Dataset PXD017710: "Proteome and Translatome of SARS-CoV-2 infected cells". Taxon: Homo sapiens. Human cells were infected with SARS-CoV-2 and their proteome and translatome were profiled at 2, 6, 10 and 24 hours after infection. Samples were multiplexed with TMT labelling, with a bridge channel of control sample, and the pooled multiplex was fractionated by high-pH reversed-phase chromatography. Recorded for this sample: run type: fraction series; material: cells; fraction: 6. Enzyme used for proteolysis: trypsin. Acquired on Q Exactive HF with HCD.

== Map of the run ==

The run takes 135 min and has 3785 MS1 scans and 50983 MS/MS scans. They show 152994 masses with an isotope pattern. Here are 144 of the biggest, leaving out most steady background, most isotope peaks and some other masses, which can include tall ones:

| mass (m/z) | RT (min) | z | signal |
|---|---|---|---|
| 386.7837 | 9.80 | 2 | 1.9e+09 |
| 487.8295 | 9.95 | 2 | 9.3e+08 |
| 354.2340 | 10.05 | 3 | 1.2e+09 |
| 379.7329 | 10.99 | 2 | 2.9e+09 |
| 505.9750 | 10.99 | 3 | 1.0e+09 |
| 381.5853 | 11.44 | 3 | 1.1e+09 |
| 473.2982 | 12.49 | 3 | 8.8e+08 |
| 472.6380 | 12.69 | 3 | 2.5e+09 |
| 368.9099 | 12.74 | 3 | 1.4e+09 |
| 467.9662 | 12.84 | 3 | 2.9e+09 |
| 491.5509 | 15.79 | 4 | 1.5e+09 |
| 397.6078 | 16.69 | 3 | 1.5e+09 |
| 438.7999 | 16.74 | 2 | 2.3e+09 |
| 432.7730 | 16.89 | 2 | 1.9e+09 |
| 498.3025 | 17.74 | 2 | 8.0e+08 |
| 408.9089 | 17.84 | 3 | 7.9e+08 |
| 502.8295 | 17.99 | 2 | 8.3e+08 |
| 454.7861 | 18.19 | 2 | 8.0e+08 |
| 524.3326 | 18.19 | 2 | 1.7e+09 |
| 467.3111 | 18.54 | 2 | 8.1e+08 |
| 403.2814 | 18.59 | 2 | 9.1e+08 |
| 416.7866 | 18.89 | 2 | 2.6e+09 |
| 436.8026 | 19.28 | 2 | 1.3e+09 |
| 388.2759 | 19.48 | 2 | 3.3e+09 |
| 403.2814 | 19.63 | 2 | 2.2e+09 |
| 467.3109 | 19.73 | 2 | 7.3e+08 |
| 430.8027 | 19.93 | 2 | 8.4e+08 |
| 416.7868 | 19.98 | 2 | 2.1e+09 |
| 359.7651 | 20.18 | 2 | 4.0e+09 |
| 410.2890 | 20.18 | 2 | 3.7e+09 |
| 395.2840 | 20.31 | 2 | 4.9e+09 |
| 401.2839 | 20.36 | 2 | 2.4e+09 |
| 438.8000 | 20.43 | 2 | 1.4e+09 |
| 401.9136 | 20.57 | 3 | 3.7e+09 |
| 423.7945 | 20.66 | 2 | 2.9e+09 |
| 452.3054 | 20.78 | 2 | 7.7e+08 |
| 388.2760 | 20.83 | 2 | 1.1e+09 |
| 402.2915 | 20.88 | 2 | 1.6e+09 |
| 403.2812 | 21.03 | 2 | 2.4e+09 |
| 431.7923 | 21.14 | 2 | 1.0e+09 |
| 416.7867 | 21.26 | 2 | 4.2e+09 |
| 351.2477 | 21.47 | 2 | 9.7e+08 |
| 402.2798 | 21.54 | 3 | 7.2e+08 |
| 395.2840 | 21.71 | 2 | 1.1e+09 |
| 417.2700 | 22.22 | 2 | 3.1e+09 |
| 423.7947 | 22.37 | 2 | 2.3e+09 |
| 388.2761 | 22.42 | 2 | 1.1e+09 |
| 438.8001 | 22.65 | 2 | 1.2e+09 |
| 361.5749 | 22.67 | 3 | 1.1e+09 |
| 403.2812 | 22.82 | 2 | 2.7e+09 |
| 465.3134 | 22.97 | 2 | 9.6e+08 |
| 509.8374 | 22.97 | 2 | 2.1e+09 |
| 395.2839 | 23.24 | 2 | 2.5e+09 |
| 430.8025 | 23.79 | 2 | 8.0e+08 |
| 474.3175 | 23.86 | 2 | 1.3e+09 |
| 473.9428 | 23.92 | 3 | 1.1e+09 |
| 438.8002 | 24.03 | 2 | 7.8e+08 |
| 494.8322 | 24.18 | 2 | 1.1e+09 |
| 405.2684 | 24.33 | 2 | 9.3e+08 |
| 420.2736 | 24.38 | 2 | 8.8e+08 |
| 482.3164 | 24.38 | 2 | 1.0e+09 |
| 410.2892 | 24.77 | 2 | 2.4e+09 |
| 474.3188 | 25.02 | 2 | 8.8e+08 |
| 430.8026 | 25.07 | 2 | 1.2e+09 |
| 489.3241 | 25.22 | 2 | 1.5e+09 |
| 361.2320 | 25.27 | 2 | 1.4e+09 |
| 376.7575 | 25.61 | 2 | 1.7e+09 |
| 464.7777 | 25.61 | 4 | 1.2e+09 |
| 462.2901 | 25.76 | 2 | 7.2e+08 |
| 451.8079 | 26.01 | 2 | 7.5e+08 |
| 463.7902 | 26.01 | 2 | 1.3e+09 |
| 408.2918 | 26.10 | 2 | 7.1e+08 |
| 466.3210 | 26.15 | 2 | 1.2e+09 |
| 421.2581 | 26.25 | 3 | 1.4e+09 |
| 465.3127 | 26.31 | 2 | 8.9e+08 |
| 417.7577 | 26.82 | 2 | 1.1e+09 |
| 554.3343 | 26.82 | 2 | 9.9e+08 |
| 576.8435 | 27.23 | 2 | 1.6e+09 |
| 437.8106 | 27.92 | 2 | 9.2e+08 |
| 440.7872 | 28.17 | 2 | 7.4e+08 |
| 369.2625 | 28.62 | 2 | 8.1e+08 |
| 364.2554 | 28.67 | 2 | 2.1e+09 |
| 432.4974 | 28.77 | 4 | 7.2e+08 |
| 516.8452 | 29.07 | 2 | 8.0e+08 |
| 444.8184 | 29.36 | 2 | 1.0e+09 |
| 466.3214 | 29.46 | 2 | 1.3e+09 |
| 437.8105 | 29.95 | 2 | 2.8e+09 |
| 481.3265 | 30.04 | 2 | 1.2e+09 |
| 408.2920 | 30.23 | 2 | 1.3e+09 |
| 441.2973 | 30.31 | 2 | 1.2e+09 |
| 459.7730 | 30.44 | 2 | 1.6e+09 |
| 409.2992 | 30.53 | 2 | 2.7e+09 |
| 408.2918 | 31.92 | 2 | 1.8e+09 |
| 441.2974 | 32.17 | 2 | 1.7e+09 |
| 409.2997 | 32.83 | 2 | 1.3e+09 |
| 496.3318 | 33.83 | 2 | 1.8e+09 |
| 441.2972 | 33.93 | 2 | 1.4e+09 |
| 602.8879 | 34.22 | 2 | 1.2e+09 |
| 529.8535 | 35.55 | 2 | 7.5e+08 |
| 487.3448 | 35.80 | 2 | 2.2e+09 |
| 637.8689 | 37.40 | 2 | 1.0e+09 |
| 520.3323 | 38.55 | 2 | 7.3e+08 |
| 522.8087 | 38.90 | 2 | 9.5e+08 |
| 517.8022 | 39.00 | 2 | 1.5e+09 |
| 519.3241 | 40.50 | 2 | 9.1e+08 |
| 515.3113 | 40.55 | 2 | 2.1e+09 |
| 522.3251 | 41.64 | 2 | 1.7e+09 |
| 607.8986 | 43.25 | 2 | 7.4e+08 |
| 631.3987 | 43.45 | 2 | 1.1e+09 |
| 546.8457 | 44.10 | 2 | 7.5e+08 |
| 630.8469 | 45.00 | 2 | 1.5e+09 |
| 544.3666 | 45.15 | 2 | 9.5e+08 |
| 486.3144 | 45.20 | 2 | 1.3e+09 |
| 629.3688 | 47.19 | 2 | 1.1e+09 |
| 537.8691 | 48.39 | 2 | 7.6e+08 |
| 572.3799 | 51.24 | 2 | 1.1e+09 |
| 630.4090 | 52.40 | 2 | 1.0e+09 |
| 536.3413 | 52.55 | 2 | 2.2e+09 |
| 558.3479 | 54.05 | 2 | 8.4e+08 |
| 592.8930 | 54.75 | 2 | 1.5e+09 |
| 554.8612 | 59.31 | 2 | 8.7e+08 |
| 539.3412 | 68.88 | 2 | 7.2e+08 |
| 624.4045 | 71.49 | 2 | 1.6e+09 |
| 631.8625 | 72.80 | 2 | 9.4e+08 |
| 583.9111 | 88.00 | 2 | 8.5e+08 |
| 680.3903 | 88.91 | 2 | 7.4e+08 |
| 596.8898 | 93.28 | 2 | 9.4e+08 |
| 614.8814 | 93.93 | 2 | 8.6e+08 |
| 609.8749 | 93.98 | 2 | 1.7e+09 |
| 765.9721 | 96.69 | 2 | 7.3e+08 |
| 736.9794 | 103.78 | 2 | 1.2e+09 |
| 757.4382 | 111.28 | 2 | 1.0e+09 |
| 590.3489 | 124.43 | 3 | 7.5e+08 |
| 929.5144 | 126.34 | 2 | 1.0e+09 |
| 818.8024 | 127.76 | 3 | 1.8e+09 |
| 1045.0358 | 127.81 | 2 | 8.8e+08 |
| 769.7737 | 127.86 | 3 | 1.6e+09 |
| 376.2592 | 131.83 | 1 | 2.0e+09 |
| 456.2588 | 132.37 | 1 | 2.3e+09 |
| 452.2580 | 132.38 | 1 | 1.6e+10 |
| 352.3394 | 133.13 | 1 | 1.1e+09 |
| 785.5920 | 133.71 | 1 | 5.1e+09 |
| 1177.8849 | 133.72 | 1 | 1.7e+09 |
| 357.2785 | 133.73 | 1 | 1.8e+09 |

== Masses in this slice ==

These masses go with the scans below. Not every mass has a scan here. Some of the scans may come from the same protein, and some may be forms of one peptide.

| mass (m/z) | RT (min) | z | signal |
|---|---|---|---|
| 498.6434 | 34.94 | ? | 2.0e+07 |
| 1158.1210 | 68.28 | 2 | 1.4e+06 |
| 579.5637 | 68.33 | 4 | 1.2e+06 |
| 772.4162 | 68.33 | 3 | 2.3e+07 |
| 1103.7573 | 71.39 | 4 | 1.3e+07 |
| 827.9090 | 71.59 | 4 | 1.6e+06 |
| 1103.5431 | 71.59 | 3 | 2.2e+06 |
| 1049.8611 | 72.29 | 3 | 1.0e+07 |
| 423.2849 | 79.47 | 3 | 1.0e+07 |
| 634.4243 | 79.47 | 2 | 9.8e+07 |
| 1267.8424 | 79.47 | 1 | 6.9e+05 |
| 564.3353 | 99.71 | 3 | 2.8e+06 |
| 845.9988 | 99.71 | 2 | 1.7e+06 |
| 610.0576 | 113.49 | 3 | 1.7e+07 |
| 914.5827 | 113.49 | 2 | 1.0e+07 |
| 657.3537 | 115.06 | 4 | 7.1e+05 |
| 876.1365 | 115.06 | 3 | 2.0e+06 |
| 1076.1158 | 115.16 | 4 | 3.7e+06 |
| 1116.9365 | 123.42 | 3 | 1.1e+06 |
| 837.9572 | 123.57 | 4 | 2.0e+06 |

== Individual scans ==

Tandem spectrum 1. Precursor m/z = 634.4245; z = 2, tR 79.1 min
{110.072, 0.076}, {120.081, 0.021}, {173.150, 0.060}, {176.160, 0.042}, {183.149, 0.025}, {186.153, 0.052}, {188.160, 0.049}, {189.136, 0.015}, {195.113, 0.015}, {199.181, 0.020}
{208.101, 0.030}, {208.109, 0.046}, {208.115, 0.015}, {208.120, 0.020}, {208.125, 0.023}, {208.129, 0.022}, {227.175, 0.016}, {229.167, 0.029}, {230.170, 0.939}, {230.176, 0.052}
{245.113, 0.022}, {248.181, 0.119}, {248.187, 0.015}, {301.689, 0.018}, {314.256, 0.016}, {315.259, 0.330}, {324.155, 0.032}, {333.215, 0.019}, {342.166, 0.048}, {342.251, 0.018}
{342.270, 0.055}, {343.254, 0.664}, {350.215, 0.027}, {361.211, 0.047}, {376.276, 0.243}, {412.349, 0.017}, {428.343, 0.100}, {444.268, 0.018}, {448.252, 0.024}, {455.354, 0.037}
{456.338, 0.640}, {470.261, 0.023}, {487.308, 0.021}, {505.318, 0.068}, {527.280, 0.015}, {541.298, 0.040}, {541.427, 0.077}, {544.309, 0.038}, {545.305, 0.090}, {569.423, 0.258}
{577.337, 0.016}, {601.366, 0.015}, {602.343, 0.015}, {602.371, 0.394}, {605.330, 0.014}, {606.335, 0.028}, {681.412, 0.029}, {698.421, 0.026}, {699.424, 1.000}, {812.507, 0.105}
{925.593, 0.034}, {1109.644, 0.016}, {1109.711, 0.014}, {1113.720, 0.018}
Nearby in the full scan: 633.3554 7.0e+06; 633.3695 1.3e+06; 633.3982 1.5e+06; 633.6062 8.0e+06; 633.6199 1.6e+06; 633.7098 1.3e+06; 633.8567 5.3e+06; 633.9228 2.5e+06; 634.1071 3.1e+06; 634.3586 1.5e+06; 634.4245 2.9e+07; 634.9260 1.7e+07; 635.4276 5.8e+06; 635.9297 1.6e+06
Labelled peaks: 376.276 (y1 +K[TMT6plex]) | 505.318 (y2 +E) | 602.371 (y3 +P) | 699.424 (y4 +P) | 350.215 (y4²⁺) | 812.507 (y5 +L) | 925.593 (y6 +I) | 343.254 (b1 +[TMT6plex]-I) | 456.338 (b2 +I) | 569.423 (b3 +L) | 487.308 (y2-H2O) | 681.412 (y4-H2O) | 315.259 (a1) | 428.343 (a2) | 541.427 (a3) | 195.113 (int PP) | 199.181 (int IL-CO) | 227.175 (int IL) | 324.155 (int PPE) | 230.170 (whole tag)
Likeliest peptide: [TMT6plex]-IILPPEK[TMT6plex], almost certain
Source protein: Elongation factor Tu, mitochondrial (TUFM, P49411)

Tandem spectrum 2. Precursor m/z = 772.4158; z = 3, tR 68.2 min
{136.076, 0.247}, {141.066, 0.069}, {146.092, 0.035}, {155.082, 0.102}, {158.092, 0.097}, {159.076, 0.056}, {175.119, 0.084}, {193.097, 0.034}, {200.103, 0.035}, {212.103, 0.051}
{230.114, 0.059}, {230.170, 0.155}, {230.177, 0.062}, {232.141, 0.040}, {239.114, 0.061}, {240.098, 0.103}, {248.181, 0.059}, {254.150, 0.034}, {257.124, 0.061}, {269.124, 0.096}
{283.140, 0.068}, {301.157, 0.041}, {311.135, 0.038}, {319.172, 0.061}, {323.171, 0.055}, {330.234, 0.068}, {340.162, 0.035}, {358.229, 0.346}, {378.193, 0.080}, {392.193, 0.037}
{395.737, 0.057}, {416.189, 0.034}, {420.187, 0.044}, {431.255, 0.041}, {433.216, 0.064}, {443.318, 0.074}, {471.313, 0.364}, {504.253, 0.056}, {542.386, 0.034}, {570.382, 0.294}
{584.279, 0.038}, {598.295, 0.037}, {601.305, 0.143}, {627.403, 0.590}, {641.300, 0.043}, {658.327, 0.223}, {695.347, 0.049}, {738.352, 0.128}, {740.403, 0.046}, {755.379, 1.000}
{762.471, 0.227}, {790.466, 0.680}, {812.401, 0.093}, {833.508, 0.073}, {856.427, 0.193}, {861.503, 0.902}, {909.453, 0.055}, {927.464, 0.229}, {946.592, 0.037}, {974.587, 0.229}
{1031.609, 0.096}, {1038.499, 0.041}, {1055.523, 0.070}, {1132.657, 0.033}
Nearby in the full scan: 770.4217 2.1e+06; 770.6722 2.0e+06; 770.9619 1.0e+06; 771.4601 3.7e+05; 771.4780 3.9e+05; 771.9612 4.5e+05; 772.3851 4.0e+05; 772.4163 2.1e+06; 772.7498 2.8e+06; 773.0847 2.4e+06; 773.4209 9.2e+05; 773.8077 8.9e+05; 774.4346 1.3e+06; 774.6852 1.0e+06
Labelled peaks: 175.119 (y1 +R) | 232.141 (y2 +G) | 319.172 (y3 +S) | 433.216 (y4 +N) | 504.253 (y5 +A) | 601.305 (y6 +P) | 301.157 (y6²⁺) | 658.327 (y7 +G) | 755.379 (y8 +P) | 378.193 (y8²⁺) | 856.427 (y9 +T) | 927.464 (y10 +A) | 1055.523 (y11 +Q) | 358.229 (b1 +[TMT6plex]-Q) | 471.313 (b2 +I) | 570.382 (b3 +V) | 627.403 (b4 +G) | 790.466 (b5 +Y) | 861.503 (b6 +A) | 974.587 (b7 +I) | 1031.609 (b8 +G) | 1132.657 (b9 +T) | 158.092 (y1-NH3) | 416.189 (y4-NH3) | 584.279 (y6-NH3) | 641.300 (y7-NH3) | 738.352 (y8-NH3) | 909.453 (y10-H2O) | 1038.499 (y11-NH3) | 330.234 (a1) | 443.318 (a2) | 542.386 (a3) | 762.471 (a5) | 833.508 (a6) | 946.592 (a7) | 141.066 (int GT-H2O) | 155.082 (int PG) | 159.076 (int GT) | 200.103 (int QA) | 212.103 (int TQ-H2O) | 230.114 (int TQ) | 257.124 (int QQ) | 283.140 (int PAN) | 323.171 (int PGPA) | 340.162 (int GPAN) | 136.076 (immonium Y) | 230.170 (whole tag)
Likeliest peptide: [TMT6plex]-QIVGYAIGTQQATPGPANSGR, almost certain
Source protein: Cell adhesion molecule CEACAM1 (CEACAM1, P13688)

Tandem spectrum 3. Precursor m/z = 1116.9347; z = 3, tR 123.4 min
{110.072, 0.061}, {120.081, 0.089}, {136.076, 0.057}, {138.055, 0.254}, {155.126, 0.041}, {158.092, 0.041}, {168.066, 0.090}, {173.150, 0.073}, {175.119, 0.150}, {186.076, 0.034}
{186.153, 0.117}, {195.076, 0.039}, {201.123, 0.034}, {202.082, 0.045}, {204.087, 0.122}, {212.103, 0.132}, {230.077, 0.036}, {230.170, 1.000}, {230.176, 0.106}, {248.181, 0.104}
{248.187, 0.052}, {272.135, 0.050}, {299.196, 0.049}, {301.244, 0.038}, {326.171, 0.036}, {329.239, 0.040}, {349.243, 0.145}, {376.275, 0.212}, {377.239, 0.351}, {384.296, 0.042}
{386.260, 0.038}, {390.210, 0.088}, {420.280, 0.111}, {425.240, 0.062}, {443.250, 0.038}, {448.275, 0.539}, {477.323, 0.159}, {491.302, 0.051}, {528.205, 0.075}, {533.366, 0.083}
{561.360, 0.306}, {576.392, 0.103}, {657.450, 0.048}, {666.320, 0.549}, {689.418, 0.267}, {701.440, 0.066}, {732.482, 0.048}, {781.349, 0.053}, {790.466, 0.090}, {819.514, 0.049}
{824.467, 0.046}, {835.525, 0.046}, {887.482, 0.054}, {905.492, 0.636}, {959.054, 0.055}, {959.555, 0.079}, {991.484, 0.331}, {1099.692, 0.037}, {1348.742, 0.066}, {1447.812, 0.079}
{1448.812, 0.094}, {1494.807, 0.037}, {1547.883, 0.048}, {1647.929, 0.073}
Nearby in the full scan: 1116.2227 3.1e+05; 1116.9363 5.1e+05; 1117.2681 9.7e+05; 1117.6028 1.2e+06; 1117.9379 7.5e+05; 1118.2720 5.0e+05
Labelled peaks: 175.119 (y1 +R) | 390.210 (y3 +TN) | 666.320 (y5 +FE) | 781.349 (y6 +D) | 991.484 (y8 +PI) | 1348.742 (y9 +K[TMT6plex]) | 1447.812 (y10 +V) | 1647.929 (y12 +TV) | 824.467 (y12²⁺) | 959.054 (y15²⁺ +GLV) | 377.239 (b1 +[TMT6plex]-F) | 448.275 (b2 +A) | 561.360 (b3 +I) | 689.418 (b4 +Q) | 790.466 (b5 +T) | 905.492 (b6 +D) | 158.092 (y1-NH3) | 272.135 (y2-NH3) | 887.482 (b6-H2O) | 349.243 (a1) | 420.280 (a2) | 533.366 (a3) | 201.123 (int VT) | 202.082 (int NS) | 212.103 (int PN) | 230.077 (int ND) | 326.171 (int PID) | 528.205 (int PNSND) | 657.450 (int TVVK[TMT6plex]) | 120.081 (immonium F) | 230.170 (whole tag) | 959.555 (y15²⁺ iso1) | 1448.812 (y10 iso1)
Likeliest peptide: [TMT6plex]-FAIQTDPNSNDGLVTVVK[TMT6plex]PIDFETNR, almost certain
Source protein: Cadherin-2 (CDH2, P19022)

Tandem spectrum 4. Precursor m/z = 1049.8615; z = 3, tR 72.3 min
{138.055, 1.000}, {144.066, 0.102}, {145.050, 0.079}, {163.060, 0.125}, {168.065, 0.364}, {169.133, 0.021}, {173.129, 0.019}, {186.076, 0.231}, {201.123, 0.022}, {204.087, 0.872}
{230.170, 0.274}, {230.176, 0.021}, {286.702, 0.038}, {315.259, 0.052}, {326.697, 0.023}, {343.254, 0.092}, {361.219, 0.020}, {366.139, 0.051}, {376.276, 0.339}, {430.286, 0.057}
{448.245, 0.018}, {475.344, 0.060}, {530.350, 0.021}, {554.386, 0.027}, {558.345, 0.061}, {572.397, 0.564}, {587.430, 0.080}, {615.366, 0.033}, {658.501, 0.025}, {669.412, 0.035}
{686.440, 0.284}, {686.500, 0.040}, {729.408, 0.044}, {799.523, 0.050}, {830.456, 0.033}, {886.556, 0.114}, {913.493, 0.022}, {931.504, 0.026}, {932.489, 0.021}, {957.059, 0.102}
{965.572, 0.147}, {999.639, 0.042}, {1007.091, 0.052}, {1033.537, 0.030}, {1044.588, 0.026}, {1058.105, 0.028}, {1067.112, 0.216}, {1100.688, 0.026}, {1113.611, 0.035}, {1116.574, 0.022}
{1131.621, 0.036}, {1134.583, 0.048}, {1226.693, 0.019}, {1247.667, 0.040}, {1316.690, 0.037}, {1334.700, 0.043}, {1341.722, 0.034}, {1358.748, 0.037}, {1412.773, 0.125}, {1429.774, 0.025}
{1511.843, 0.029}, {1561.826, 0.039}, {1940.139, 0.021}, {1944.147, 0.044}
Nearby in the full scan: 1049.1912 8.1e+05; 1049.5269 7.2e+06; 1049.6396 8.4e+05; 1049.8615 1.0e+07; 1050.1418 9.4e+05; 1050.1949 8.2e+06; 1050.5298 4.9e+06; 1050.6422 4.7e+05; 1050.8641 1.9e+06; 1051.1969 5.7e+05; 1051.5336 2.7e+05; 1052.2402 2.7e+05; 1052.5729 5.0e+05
Labelled peaks: 376.276 (y1 +K[TMT6plex]) | 475.344 (y2 +V) | 572.397 (y3 +P) | 286.702 (y3²⁺) | 686.440 (y4 +N) | 799.523 (y5 +I) | 886.556 (y6 +S) | 999.639 (y7 +L) | 1100.688 (y8 +T) | 343.254 (b1 +[TMT6plex]-L) | 430.286 (b2 +S) | 558.345 (b3 +Q) | 615.366 (b4 +G) | 729.408 (b5 +N) | 830.456 (b6 +T) | 931.504 (b7 +T) | 1044.588 (b8 +L) | 1131.621 (b9 +S) | 1358.748 (b11 +IN) | 554.386 (y3-H2O) | 669.412 (y4-NH3) | 913.493 (b7-H2O) | 1113.611 (b9-H2O) | 1226.693 (b10-H2O) | 1341.722 (b11-NH3) | 315.259 (a1) | 530.350 (a3) | 138.055 (HexNAc fragment) | 144.066 (HexNAc fragment) | 168.065 (HexNAc-2H2O) | 186.076 (HexNAc-H2O) | 204.087 (HexNAc) | 366.139 (HexHexNAc) | 965.572 (Y0²⁺) | 1067.112 (Y1²⁺) | 173.129 (int LS-CO) | 201.123 (int LS) | 230.170 (whole tag)
Likeliest peptide: [TMT6plex]-LSQGN[Glycan:HexNAc2Hex5]TTLSINPVK[TMT6plex] as its M+1 isotope, highly likely
Source protein: Cell adhesion molecule CEACAM1 (CEACAM1, P13688)

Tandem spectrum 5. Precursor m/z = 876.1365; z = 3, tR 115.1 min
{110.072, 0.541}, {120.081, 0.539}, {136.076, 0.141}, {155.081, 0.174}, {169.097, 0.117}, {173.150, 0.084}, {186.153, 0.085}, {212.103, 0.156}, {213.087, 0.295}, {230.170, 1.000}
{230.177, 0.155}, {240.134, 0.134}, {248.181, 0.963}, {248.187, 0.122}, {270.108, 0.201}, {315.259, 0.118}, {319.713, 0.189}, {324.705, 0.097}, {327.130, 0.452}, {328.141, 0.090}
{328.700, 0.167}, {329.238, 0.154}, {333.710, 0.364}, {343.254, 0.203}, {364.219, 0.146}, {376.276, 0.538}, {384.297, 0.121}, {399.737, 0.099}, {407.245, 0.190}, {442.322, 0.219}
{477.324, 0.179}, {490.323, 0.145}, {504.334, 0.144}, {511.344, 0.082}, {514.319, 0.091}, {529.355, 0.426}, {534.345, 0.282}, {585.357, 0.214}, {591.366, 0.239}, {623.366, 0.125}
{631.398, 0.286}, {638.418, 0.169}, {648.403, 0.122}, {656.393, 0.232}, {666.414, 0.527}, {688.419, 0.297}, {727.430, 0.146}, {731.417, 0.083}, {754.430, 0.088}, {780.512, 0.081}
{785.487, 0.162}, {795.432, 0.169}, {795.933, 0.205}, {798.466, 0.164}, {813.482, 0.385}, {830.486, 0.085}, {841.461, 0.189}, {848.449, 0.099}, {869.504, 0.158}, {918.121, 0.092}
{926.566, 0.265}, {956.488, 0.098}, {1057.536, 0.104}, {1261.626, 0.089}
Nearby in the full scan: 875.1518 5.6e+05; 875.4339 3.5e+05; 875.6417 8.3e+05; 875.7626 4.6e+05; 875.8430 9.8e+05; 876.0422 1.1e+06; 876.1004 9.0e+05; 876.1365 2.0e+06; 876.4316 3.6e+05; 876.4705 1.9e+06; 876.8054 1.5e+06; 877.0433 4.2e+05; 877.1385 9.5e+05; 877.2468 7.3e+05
Labelled peaks: 376.276 (y1 +K[TMT6plex]) | 504.334 (y2 +Q) | 591.366 (y3 +S) | 754.430 (y4 +Y) | 841.461 (y5 +S) | 956.488 (y6 +D) | 1057.536 (y7 +T) | 1261.626 (y9 +GF) | 329.238 (b1 +[TMT6plex]-V) | 442.322 (b2 +I) | 529.355 (b3 +S) | 666.414 (b4 +H) | 333.710 (b4²⁺) | 813.482 (b5 +F) | 407.245 (b5²⁺) | 926.566 (b6 +L) | 511.344 (b3-H2O) | 648.403 (b4-H2O) | 324.705 (b4-H2O²⁺) | 638.418 (a4) | 785.487 (a5) | 327.130 (int PND) | 110.072 (immonium H) | 120.081 (immonium F) | 136.076 (immonium Y) | 230.170 (whole tag)
Likeliest peptide: [TMT6plex]-VISHFLPNDLGFTDSYSQK[TMT6plex], almost certain
Source protein: DDB1- and CUL4-associated factor 11 (DCAF11, Q8TEB1)

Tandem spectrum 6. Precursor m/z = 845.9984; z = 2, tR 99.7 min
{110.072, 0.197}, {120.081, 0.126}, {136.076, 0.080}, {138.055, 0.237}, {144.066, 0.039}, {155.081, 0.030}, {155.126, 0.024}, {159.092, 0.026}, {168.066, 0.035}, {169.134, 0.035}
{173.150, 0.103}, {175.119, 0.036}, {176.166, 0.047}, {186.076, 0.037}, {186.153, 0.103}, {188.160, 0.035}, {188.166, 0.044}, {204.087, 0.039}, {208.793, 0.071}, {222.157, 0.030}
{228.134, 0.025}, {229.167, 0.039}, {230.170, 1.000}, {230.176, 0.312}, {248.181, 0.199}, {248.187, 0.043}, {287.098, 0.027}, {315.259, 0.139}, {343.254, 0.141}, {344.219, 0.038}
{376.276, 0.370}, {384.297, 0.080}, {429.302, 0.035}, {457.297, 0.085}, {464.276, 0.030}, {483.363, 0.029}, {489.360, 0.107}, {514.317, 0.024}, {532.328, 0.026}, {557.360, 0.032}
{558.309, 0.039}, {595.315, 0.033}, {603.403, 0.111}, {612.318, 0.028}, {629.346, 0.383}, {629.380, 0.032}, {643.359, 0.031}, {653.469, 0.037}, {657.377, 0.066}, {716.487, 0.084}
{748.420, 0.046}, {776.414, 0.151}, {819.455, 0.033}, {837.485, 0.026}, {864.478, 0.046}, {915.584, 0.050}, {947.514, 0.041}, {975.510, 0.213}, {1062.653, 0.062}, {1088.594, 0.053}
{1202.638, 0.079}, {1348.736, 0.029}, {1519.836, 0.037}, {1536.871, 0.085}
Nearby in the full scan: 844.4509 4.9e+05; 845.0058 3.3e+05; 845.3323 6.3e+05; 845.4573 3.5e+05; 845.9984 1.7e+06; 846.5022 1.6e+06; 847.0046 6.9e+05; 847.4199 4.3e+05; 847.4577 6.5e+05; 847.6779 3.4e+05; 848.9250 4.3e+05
Labelled peaks: 376.276 (y1 +K[TMT6plex]) | 489.360 (y2 +L) | 603.403 (y3 +N) | 716.487 (y4 +L) | 915.584 (y6 +AQ) | 1062.653 (y7 +F) | 1348.736 (y10 +NGD) | 343.254 (b1 +[TMT6plex]-L) | 457.297 (b2 +N) | 514.317 (b3 +G) | 629.346 (b4 +D) | 776.414 (b5 +F) | 975.510 (b7 +AQ) | 1088.594 (b8 +L) | 1202.638 (b9 +N) | 612.318 (b4-NH3) | 315.259 (a1) | 429.302 (a2) | 748.420 (a5) | 947.514 (a7) | 837.485 (parent-NH3²⁺) | 287.098 (int NGD) | 120.081 (immonium F) | 230.170 (whole tag)
Likeliest peptide: [TMT6plex]-LNGDFAQLNLK[TMT6plex], almost certain
Source protein: Cadherin-2 (CDH2, P19022)

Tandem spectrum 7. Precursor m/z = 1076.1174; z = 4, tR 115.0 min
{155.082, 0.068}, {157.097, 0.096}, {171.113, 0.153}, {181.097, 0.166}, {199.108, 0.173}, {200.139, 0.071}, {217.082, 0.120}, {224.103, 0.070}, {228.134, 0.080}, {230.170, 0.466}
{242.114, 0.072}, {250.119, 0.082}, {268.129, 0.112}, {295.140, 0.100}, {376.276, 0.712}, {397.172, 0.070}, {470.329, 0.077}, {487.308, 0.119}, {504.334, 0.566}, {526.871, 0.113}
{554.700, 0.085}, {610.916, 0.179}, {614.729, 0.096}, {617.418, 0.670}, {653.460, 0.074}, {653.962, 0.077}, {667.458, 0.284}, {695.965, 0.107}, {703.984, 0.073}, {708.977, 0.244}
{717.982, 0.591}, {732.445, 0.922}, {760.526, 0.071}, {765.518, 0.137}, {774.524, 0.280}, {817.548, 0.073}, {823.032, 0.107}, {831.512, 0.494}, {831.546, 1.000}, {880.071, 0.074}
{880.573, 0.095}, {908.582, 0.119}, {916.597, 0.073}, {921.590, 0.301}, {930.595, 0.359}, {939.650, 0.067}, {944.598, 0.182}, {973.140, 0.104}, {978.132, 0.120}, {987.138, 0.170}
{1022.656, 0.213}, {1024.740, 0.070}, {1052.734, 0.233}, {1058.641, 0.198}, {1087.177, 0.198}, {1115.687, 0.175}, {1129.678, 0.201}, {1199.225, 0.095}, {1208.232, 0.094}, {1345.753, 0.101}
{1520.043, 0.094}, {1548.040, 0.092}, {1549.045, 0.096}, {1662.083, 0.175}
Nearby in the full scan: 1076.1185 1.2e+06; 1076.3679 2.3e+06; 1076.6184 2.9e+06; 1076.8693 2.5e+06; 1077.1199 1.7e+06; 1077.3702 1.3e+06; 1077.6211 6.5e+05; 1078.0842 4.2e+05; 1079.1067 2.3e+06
Labelled peaks: 376.276 (y1 +K[TMT6plex]) | 504.334 (y2 +Q) | 617.418 (y3 +L) | 732.445 (y4 +D) | 831.512 (y5 +V) | 944.598 (y6 +L) | 1058.641 (y7 +N) | 1129.678 (y8 +A) | 1345.753 (y10 +SE) | 939.650 (b4) | 470.329 (b4²⁺) | 1052.734 (b5 +L) | 526.871 (b5²⁺) | 610.916 (b7²⁺ +PA) | 667.458 (b8²⁺ +L) | 717.982 (b9²⁺ +T) | 1548.040 (b10 +I) | 774.524 (b10²⁺) | 1662.083 (b11 +N) | 831.546 (b11²⁺) | 554.700 (b11³⁺) | 880.071 (b12²⁺ +P) | 930.595 (b13²⁺ +T) | 987.138 (b14²⁺ +I) | 1022.656 (b15²⁺ +A) | 1087.177 (b16²⁺ +E) | 1115.687 (b17²⁺ +G) | 487.308 (y2-NH3) | 708.977 (b9-H2O²⁺) | 765.518 (b10-H2O²⁺) | 823.032 (b11-NH3²⁺) | 921.590 (b13-H2O²⁺) | 978.132 (b14-H2O²⁺) | 1199.225 (b19-NH3²⁺) | 1024.740 (a5) | 1520.043 (a10) | 155.082 (int GP) | 171.113 (int PT-CO) | 181.097 (int PT-H2O) | 199.108 (int PT) | 200.139 (int IN-CO) | 217.082 (int SE) | 224.103 (int GPS-H2O) | 228.134 (int IN) | 242.114 (int GPS) | 230.170 (whole tag) | 880.573 (b12²⁺ iso1) | 1549.045 (b10 iso1)
Likeliest peptide: [TMT6plex]-RK[TMT6plex]PVLPALTINPTIAEGPSPTSEGASEANLVDLQK[TMT6plex], almost certain
Source protein: Dual specificity mitogen-activated protein kinase kinase 2 (MAP2K2, P36507)

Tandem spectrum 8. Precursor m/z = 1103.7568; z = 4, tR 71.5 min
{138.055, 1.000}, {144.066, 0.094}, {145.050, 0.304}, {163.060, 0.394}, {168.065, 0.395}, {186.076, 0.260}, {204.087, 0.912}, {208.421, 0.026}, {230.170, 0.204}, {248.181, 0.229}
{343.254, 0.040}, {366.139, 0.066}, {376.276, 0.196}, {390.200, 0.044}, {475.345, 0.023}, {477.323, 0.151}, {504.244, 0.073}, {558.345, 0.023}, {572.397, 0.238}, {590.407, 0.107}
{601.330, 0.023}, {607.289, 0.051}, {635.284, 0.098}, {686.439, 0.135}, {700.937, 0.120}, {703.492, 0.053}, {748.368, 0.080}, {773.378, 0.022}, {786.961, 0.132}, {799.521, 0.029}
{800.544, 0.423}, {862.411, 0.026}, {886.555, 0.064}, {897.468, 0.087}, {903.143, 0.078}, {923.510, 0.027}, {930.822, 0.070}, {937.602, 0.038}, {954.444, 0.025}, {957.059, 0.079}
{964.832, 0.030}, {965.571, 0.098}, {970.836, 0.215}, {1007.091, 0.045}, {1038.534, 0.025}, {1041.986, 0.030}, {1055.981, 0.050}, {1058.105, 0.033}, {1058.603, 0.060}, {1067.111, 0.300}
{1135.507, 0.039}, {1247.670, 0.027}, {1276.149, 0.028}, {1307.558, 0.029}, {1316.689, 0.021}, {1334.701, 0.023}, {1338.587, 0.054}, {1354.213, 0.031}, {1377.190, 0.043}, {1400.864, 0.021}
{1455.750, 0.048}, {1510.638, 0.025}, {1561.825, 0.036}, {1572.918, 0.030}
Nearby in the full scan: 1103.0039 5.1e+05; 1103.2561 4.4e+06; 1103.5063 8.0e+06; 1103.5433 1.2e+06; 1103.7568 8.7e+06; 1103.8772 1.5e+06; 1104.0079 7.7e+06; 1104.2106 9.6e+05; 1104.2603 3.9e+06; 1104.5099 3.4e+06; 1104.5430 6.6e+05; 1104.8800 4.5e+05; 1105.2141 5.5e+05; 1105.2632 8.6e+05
Labelled peaks: 376.276 (y1 +K[TMT6plex]) | 475.345 (y2 +V) | 572.397 (y3 +P) | 686.439 (y4 +N) | 799.521 (y5 +I) | 886.555 (y6 +S) | 343.254 (b1 +[TMT6plex]-L) | 558.345 (b3 +SQ) | 138.055 (HexNAc fragment) | 144.066 (HexNAc fragment) | 168.065 (HexNAc-2H2O) | 186.076 (HexNAc-H2O) | 204.087 (HexNAc) | 366.139 (HexHexNAc) | 965.571 (Y0²⁺) | 1067.111 (Y1²⁺) | 230.170 (whole tag)
Likeliest peptide: [TMT6plex]-LSQGNTTLSINPVK[TMT6plex] plus an N-glycan near 2482 Da; its composition is open, highly likely
Source protein: Cell adhesion molecule CEACAM1 (CEACAM1, P13688)

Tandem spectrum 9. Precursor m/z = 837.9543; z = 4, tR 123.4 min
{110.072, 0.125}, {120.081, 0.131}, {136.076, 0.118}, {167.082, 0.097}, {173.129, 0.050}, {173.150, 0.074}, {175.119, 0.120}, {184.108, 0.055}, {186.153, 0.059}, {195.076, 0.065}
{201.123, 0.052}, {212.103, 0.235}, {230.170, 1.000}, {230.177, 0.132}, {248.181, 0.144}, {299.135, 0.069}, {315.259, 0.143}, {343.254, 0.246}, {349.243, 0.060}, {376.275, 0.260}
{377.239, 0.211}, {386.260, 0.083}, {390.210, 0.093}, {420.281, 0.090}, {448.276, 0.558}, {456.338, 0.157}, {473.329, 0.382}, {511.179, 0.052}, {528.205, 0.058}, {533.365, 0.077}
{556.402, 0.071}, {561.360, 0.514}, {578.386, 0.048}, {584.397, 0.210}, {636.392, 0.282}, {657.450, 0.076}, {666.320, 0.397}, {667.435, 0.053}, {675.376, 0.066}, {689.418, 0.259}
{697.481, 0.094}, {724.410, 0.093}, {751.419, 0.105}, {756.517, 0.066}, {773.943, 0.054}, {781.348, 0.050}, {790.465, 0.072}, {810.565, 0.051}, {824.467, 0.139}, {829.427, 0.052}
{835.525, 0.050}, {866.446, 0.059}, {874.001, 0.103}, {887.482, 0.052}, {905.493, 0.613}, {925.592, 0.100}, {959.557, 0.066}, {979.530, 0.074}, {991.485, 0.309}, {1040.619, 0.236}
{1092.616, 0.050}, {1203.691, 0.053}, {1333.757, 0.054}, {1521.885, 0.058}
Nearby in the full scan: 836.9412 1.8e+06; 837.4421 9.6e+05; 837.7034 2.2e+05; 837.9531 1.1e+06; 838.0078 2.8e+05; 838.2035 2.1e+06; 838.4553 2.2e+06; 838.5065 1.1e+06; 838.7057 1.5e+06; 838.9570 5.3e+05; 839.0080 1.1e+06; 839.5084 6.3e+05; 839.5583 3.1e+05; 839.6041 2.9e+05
The same neutral mass as scan 3, in a different charge state and at about the same time. Recurring here: scan 3's b5, b6, y1, y3, y5, y6, y8 and y12²⁺.
Labelled peaks: 175.119 (y1 +R) | 390.210 (y3 +TN) | 666.320 (y5 +FE) | 781.348 (y6 +D) | 991.485 (y8 +PI) | 724.410 (y10²⁺ +VK[TMT6plex]) | 773.943 (y11²⁺ +V) | 824.467 (y12²⁺ +T) | 874.001 (y13²⁺ +V) | 377.239 (b1 +[TMT6plex]-F) | 448.276 (b2 +A) | 561.360 (b3 +I) | 689.418 (b4 +Q) | 790.465 (b5 +T) | 905.493 (b6 +D) | 887.482 (b6-H2O) | 349.243 (a1) | 420.281 (a2) | 533.365 (a3) | 173.129 (int VT-CO) | 184.108 (int PN-CO) | 201.123 (int VT) | 212.103 (int PN) | 299.135 (int PNS) | 528.205 (int PNSND) | 556.402 (int VVK[TMT6plex]) | 657.450 (int TVVK[TMT6plex]) | 120.081 (immonium F) | 230.170 (whole tag)
Likeliest peptide: [TMT6plex]-FAIQTDPNSNDGLVTVVK[TMT6plex]PIDFETNR, almost certain
Source protein: Cadherin-2 (CDH2, P19022)
Likely also present: [TMT6plex]-IIQLLDDYPK[TMT6plex] [z=2] - 376.275 (y1) | 456.338 (b2) | 473.329 (y2) | 584.397 (b3) | 636.392 (y3) | 697.481 (b4) | 751.419 (y4) | 810.565 (b5) | 866.446 (y5) | 925.592 (b6) | 979.530 (y6) | 1040.619 (b7) | 1092.616 (y7) | 1203.691 (b8) | 1333.757 (y9)

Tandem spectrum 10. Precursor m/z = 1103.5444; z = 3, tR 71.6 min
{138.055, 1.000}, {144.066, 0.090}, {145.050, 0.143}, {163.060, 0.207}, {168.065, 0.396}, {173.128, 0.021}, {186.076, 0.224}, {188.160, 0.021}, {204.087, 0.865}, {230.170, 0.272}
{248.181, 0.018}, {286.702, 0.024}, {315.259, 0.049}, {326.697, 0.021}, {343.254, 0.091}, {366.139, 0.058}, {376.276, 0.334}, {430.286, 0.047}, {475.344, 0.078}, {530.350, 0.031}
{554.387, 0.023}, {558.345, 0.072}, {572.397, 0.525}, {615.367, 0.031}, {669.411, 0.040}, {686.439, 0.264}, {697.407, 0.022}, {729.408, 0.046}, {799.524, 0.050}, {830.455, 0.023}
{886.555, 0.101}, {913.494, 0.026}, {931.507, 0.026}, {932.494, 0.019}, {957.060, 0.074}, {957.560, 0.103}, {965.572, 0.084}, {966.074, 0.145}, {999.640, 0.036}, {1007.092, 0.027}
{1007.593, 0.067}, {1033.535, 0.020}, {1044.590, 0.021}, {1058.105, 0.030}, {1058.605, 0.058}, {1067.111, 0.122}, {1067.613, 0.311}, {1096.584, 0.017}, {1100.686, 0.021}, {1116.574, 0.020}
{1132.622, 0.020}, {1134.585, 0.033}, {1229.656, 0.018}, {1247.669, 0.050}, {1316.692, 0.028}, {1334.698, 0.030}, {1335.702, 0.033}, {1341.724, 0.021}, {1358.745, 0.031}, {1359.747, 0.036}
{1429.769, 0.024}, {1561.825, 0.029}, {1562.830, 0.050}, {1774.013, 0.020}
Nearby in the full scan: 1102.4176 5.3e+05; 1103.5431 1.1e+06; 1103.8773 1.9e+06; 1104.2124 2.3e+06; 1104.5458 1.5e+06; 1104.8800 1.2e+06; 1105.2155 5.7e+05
Labelled peaks: 376.276 (y1 +K[TMT6plex]) | 475.344 (y2 +V) | 572.397 (y3 +P) | 286.702 (y3²⁺) | 686.439 (y4 +N) | 799.524 (y5 +I) | 886.555 (y6 +S) | 999.640 (y7 +L) | 1100.686 (y8 +T) | 343.254 (b1 +[TMT6plex]-L) | 430.286 (b2 +S) | 558.345 (b3 +Q) | 615.367 (b4 +G) | 729.408 (b5 +N) | 830.455 (b6 +T) | 931.507 (b7 +T) | 1044.590 (b8 +L) | 1358.745 (b11 +SIN) | 554.387 (y3-H2O) | 669.411 (y4-NH3) | 913.494 (b7-H2O) | 1341.724 (b11-NH3) | 315.259 (a1) | 530.350 (a3) | 138.055 (HexNAc fragment) | 144.066 (HexNAc fragment) | 168.065 (HexNAc-2H2O) | 186.076 (HexNAc-H2O) | 204.087 (HexNAc) | 366.139 (HexHexNAc) | 965.572 (Y0²⁺) | 1067.111 (Y1²⁺) | 230.170 (whole tag) | 966.074 (Y0²⁺ iso1) | 1359.747 (b11 iso1)
Likeliest peptide: [TMT6plex]-LSQGN[Glycan:HexNAc2Hex6]TTLSINPVK[TMT6plex], highly likely
Source protein: Cell adhesion molecule CEACAM1 (CEACAM1, P13688)

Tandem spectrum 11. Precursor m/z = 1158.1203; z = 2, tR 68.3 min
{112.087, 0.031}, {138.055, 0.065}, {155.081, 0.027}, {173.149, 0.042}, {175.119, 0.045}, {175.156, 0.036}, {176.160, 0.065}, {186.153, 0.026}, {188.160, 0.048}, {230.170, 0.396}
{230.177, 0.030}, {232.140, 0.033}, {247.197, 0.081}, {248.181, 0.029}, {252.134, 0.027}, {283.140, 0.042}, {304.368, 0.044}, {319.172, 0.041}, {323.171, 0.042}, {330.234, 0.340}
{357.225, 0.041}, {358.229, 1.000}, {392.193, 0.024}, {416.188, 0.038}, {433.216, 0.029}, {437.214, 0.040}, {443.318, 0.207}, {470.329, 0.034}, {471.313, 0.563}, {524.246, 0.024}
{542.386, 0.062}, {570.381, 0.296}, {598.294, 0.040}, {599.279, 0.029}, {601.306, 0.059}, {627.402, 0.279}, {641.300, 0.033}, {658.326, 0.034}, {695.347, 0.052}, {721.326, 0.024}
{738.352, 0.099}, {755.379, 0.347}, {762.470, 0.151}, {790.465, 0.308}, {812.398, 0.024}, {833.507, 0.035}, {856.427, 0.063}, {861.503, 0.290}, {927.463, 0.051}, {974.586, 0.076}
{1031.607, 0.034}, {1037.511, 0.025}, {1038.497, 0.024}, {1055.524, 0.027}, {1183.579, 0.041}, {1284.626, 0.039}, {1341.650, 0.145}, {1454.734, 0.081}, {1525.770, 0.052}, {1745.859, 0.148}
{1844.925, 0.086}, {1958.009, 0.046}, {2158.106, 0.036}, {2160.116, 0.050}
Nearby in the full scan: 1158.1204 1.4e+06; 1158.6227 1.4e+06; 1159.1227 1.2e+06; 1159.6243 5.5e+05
Same neutral mass as scan 2, in a different charge state and at about the same time. The peaks in common include that scan's y3, y4, y6, y7, y8, y9, y10 and y11.
Labelled peaks: 175.119 (y1 +R) | 232.140 (y2 +G) | 319.172 (y3 +S) | 433.216 (y4 +N) | 601.306 (y6 +PA) | 658.326 (y7 +G) | 755.379 (y8 +P) | 856.427 (y9 +T) | 927.463 (y10 +A) | 1055.524 (y11 +Q) | 1183.579 (y12 +Q) | 1284.626 (y13 +T) | 1341.650 (y14 +G) | 1454.734 (y15 +I) | 1525.770 (y16 +A) | 1745.859 (y18 +GY) | 1844.925 (y19 +V) | 1958.009 (y20 +I) | 358.229 (b1 +[TMT6plex]-Q) | 471.313 (b2 +I) | 570.381 (b3 +V) | 627.402 (b4 +G) | 790.465 (b5 +Y) | 861.503 (b6 +A) | 974.586 (b7 +I) | 1031.607 (b8 +G) | 416.188 (y4-NH3) | 641.300 (y7-NH3) | 738.352 (y8-NH3) | 1037.511 (y11-H2O) | 1038.497 (y11-NH3) | 330.234 (a1) | 443.318 (a2) | 542.386 (a3) | 762.470 (a5) | 833.507 (a6) | 155.081 (int PG) | 252.134 (int PGP) | 283.140 (int PAN) | 323.171 (int PGPA) | 437.214 (int PGPAN) | 524.246 (int PGPANS) | 112.087 (immonium R-NH3) | 230.170 (whole tag)
Likeliest peptide: [TMT6plex]-QIVGYAIGTQQATPGPANSGR, almost certain
Source protein: Cell adhesion molecule CEACAM1 (CEACAM1, P13688)

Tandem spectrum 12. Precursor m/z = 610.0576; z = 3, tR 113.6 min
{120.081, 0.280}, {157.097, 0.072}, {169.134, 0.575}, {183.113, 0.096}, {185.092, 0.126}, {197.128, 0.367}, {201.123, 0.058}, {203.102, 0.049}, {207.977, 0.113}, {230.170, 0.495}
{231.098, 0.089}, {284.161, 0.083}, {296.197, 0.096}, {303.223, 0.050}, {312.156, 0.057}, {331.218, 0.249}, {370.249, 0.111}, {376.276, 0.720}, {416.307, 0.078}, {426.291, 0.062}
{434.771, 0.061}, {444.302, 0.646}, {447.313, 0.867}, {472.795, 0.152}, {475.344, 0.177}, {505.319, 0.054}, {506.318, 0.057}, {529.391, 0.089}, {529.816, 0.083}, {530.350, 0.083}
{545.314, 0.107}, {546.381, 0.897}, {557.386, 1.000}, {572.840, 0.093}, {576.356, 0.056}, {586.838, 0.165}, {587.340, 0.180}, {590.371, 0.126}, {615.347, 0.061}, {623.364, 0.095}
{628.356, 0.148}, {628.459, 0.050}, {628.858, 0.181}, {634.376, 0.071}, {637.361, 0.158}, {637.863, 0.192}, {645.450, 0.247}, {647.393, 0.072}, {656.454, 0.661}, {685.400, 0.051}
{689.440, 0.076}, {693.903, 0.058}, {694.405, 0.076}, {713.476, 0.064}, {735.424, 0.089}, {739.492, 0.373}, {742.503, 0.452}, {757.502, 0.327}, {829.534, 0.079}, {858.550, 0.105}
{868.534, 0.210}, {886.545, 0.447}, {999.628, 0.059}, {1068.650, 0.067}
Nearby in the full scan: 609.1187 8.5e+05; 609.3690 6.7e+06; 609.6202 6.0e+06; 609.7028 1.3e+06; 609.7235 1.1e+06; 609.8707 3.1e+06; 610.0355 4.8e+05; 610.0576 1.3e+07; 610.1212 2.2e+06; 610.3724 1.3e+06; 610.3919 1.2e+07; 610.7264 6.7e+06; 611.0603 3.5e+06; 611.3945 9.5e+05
Labelled peaks: 376.276 (y1 +K[TMT6plex]) | 447.313 (y2 +A) | 546.381 (y3 +V) | 645.450 (y4 +V) | 742.503 (y5 +P) | 829.534 (y6 +S) | 331.218 (b1 +[TMT6plex]-T) | 444.302 (b2 +I) | 557.386 (b3 +I) | 656.454 (b4 +V) | 757.502 (b5 +T) | 886.545 (b6 +E) | 999.628 (b7 +L) | 426.291 (b2-H2O) | 739.492 (b5-H2O) | 868.534 (b6-H2O) | 1068.650 (b8-H2O) | 303.223 (a1) | 416.307 (a2) | 529.391 (a3) | 628.459 (a4) | 858.550 (a6) | 157.097 (int SP-CO) | 169.134 (int PV-CO) | 183.113 (int VT-H2O) | 185.092 (int SP) | 197.128 (int PV) | 201.123 (int VT) | 203.102 (int TE-CO) | 231.098 (int TE) | 284.161 (int SPV) | 296.197 (int PVV) | 230.170 (whole tag)
Likeliest peptide: [TMT6plex]-TIIVTELSPVVAK[TMT6plex], almost certain
Source protein: Cell adhesion molecule CEACAM1 (CEACAM1, P13688)

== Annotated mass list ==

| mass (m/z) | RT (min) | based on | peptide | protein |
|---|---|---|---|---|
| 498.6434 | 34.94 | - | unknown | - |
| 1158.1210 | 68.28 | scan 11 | [TMT6plex]-QIVGYAIGTQQATPGPANSGR | CEACAM1 |
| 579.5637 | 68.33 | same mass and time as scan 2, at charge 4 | [TMT6plex]-QIVGYAIGTQQATPGPANSGR | CEACAM1 |
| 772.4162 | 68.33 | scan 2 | [TMT6plex]-QIVGYAIGTQQATPGPANSGR | CEACAM1 |
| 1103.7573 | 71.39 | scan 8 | [TMT6plex]-LSQGNTTLSINPVK[TMT6plex] carrying about 2482 Da of N-glycan of unsettled composition | CEACAM1 |
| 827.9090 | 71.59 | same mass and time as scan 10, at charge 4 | [TMT6plex]-LSQGN[Glycan:HexNAc2Hex6]TTLSINPVK[TMT6plex] | CEACAM1 |
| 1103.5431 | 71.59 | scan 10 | [TMT6plex]-LSQGN[Glycan:HexNAc2Hex6]TTLSINPVK[TMT6plex] | CEACAM1 |
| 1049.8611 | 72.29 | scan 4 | [TMT6plex]-LSQGN[Glycan:HexNAc2Hex5]TTLSINPVK[TMT6plex] as its M+1 isotope | CEACAM1 |
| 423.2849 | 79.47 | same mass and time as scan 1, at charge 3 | [TMT6plex]-IILPPEK[TMT6plex] | TUFM |
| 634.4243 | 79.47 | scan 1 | [TMT6plex]-IILPPEK[TMT6plex] | TUFM |
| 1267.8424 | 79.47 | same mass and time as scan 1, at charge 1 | [TMT6plex]-IILPPEK[TMT6plex] | TUFM |
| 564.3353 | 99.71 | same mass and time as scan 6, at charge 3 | [TMT6plex]-LNGDFAQLNLK[TMT6plex] | CDH2 |
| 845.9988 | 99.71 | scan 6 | [TMT6plex]-LNGDFAQLNLK[TMT6plex] | CDH2 |
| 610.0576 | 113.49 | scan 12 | [TMT6plex]-TIIVTELSPVVAK[TMT6plex] | CEACAM1 |
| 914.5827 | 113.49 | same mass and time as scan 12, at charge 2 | [TMT6plex]-TIIVTELSPVVAK[TMT6plex] | CEACAM1 |
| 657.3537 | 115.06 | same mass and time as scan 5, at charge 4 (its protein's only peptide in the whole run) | [TMT6plex]-VISHFLPNDLGFTDSYSQK[TMT6plex] | DCAF11 (rests on one peptide) |
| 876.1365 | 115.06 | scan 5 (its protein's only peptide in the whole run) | [TMT6plex]-VISHFLPNDLGFTDSYSQK[TMT6plex] | DCAF11 (rests on one peptide) |
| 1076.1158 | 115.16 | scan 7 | [TMT6plex]-RK[TMT6plex]PVLPALTINPTIAEGPSPTSEGASEANLVDLQK[TMT6plex] | MAP2K2 |
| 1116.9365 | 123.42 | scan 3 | [TMT6plex]-FAIQTDPNSNDGLVTVVK[TMT6plex]PIDFETNR | CDH2 |
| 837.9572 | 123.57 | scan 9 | [TMT6plex]-FAIQTDPNSNDGLVTVVK[TMT6plex]PIDFETNR | CDH2 |

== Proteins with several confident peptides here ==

- Scans 2, 4, 8, 10, 11 and 12: 3 peptides of Cell adhesion molecule CEACAM1 (CEACAM1, P13688). These scans cover residues 78-98, 315-327 and 374-387 of its 526 residues.
- Scans 3, 6 and 9: 2 peptides of Cadherin-2 (CDH2, P19022). These scans cover residues 431-456 and 657-667 of its 906 residues.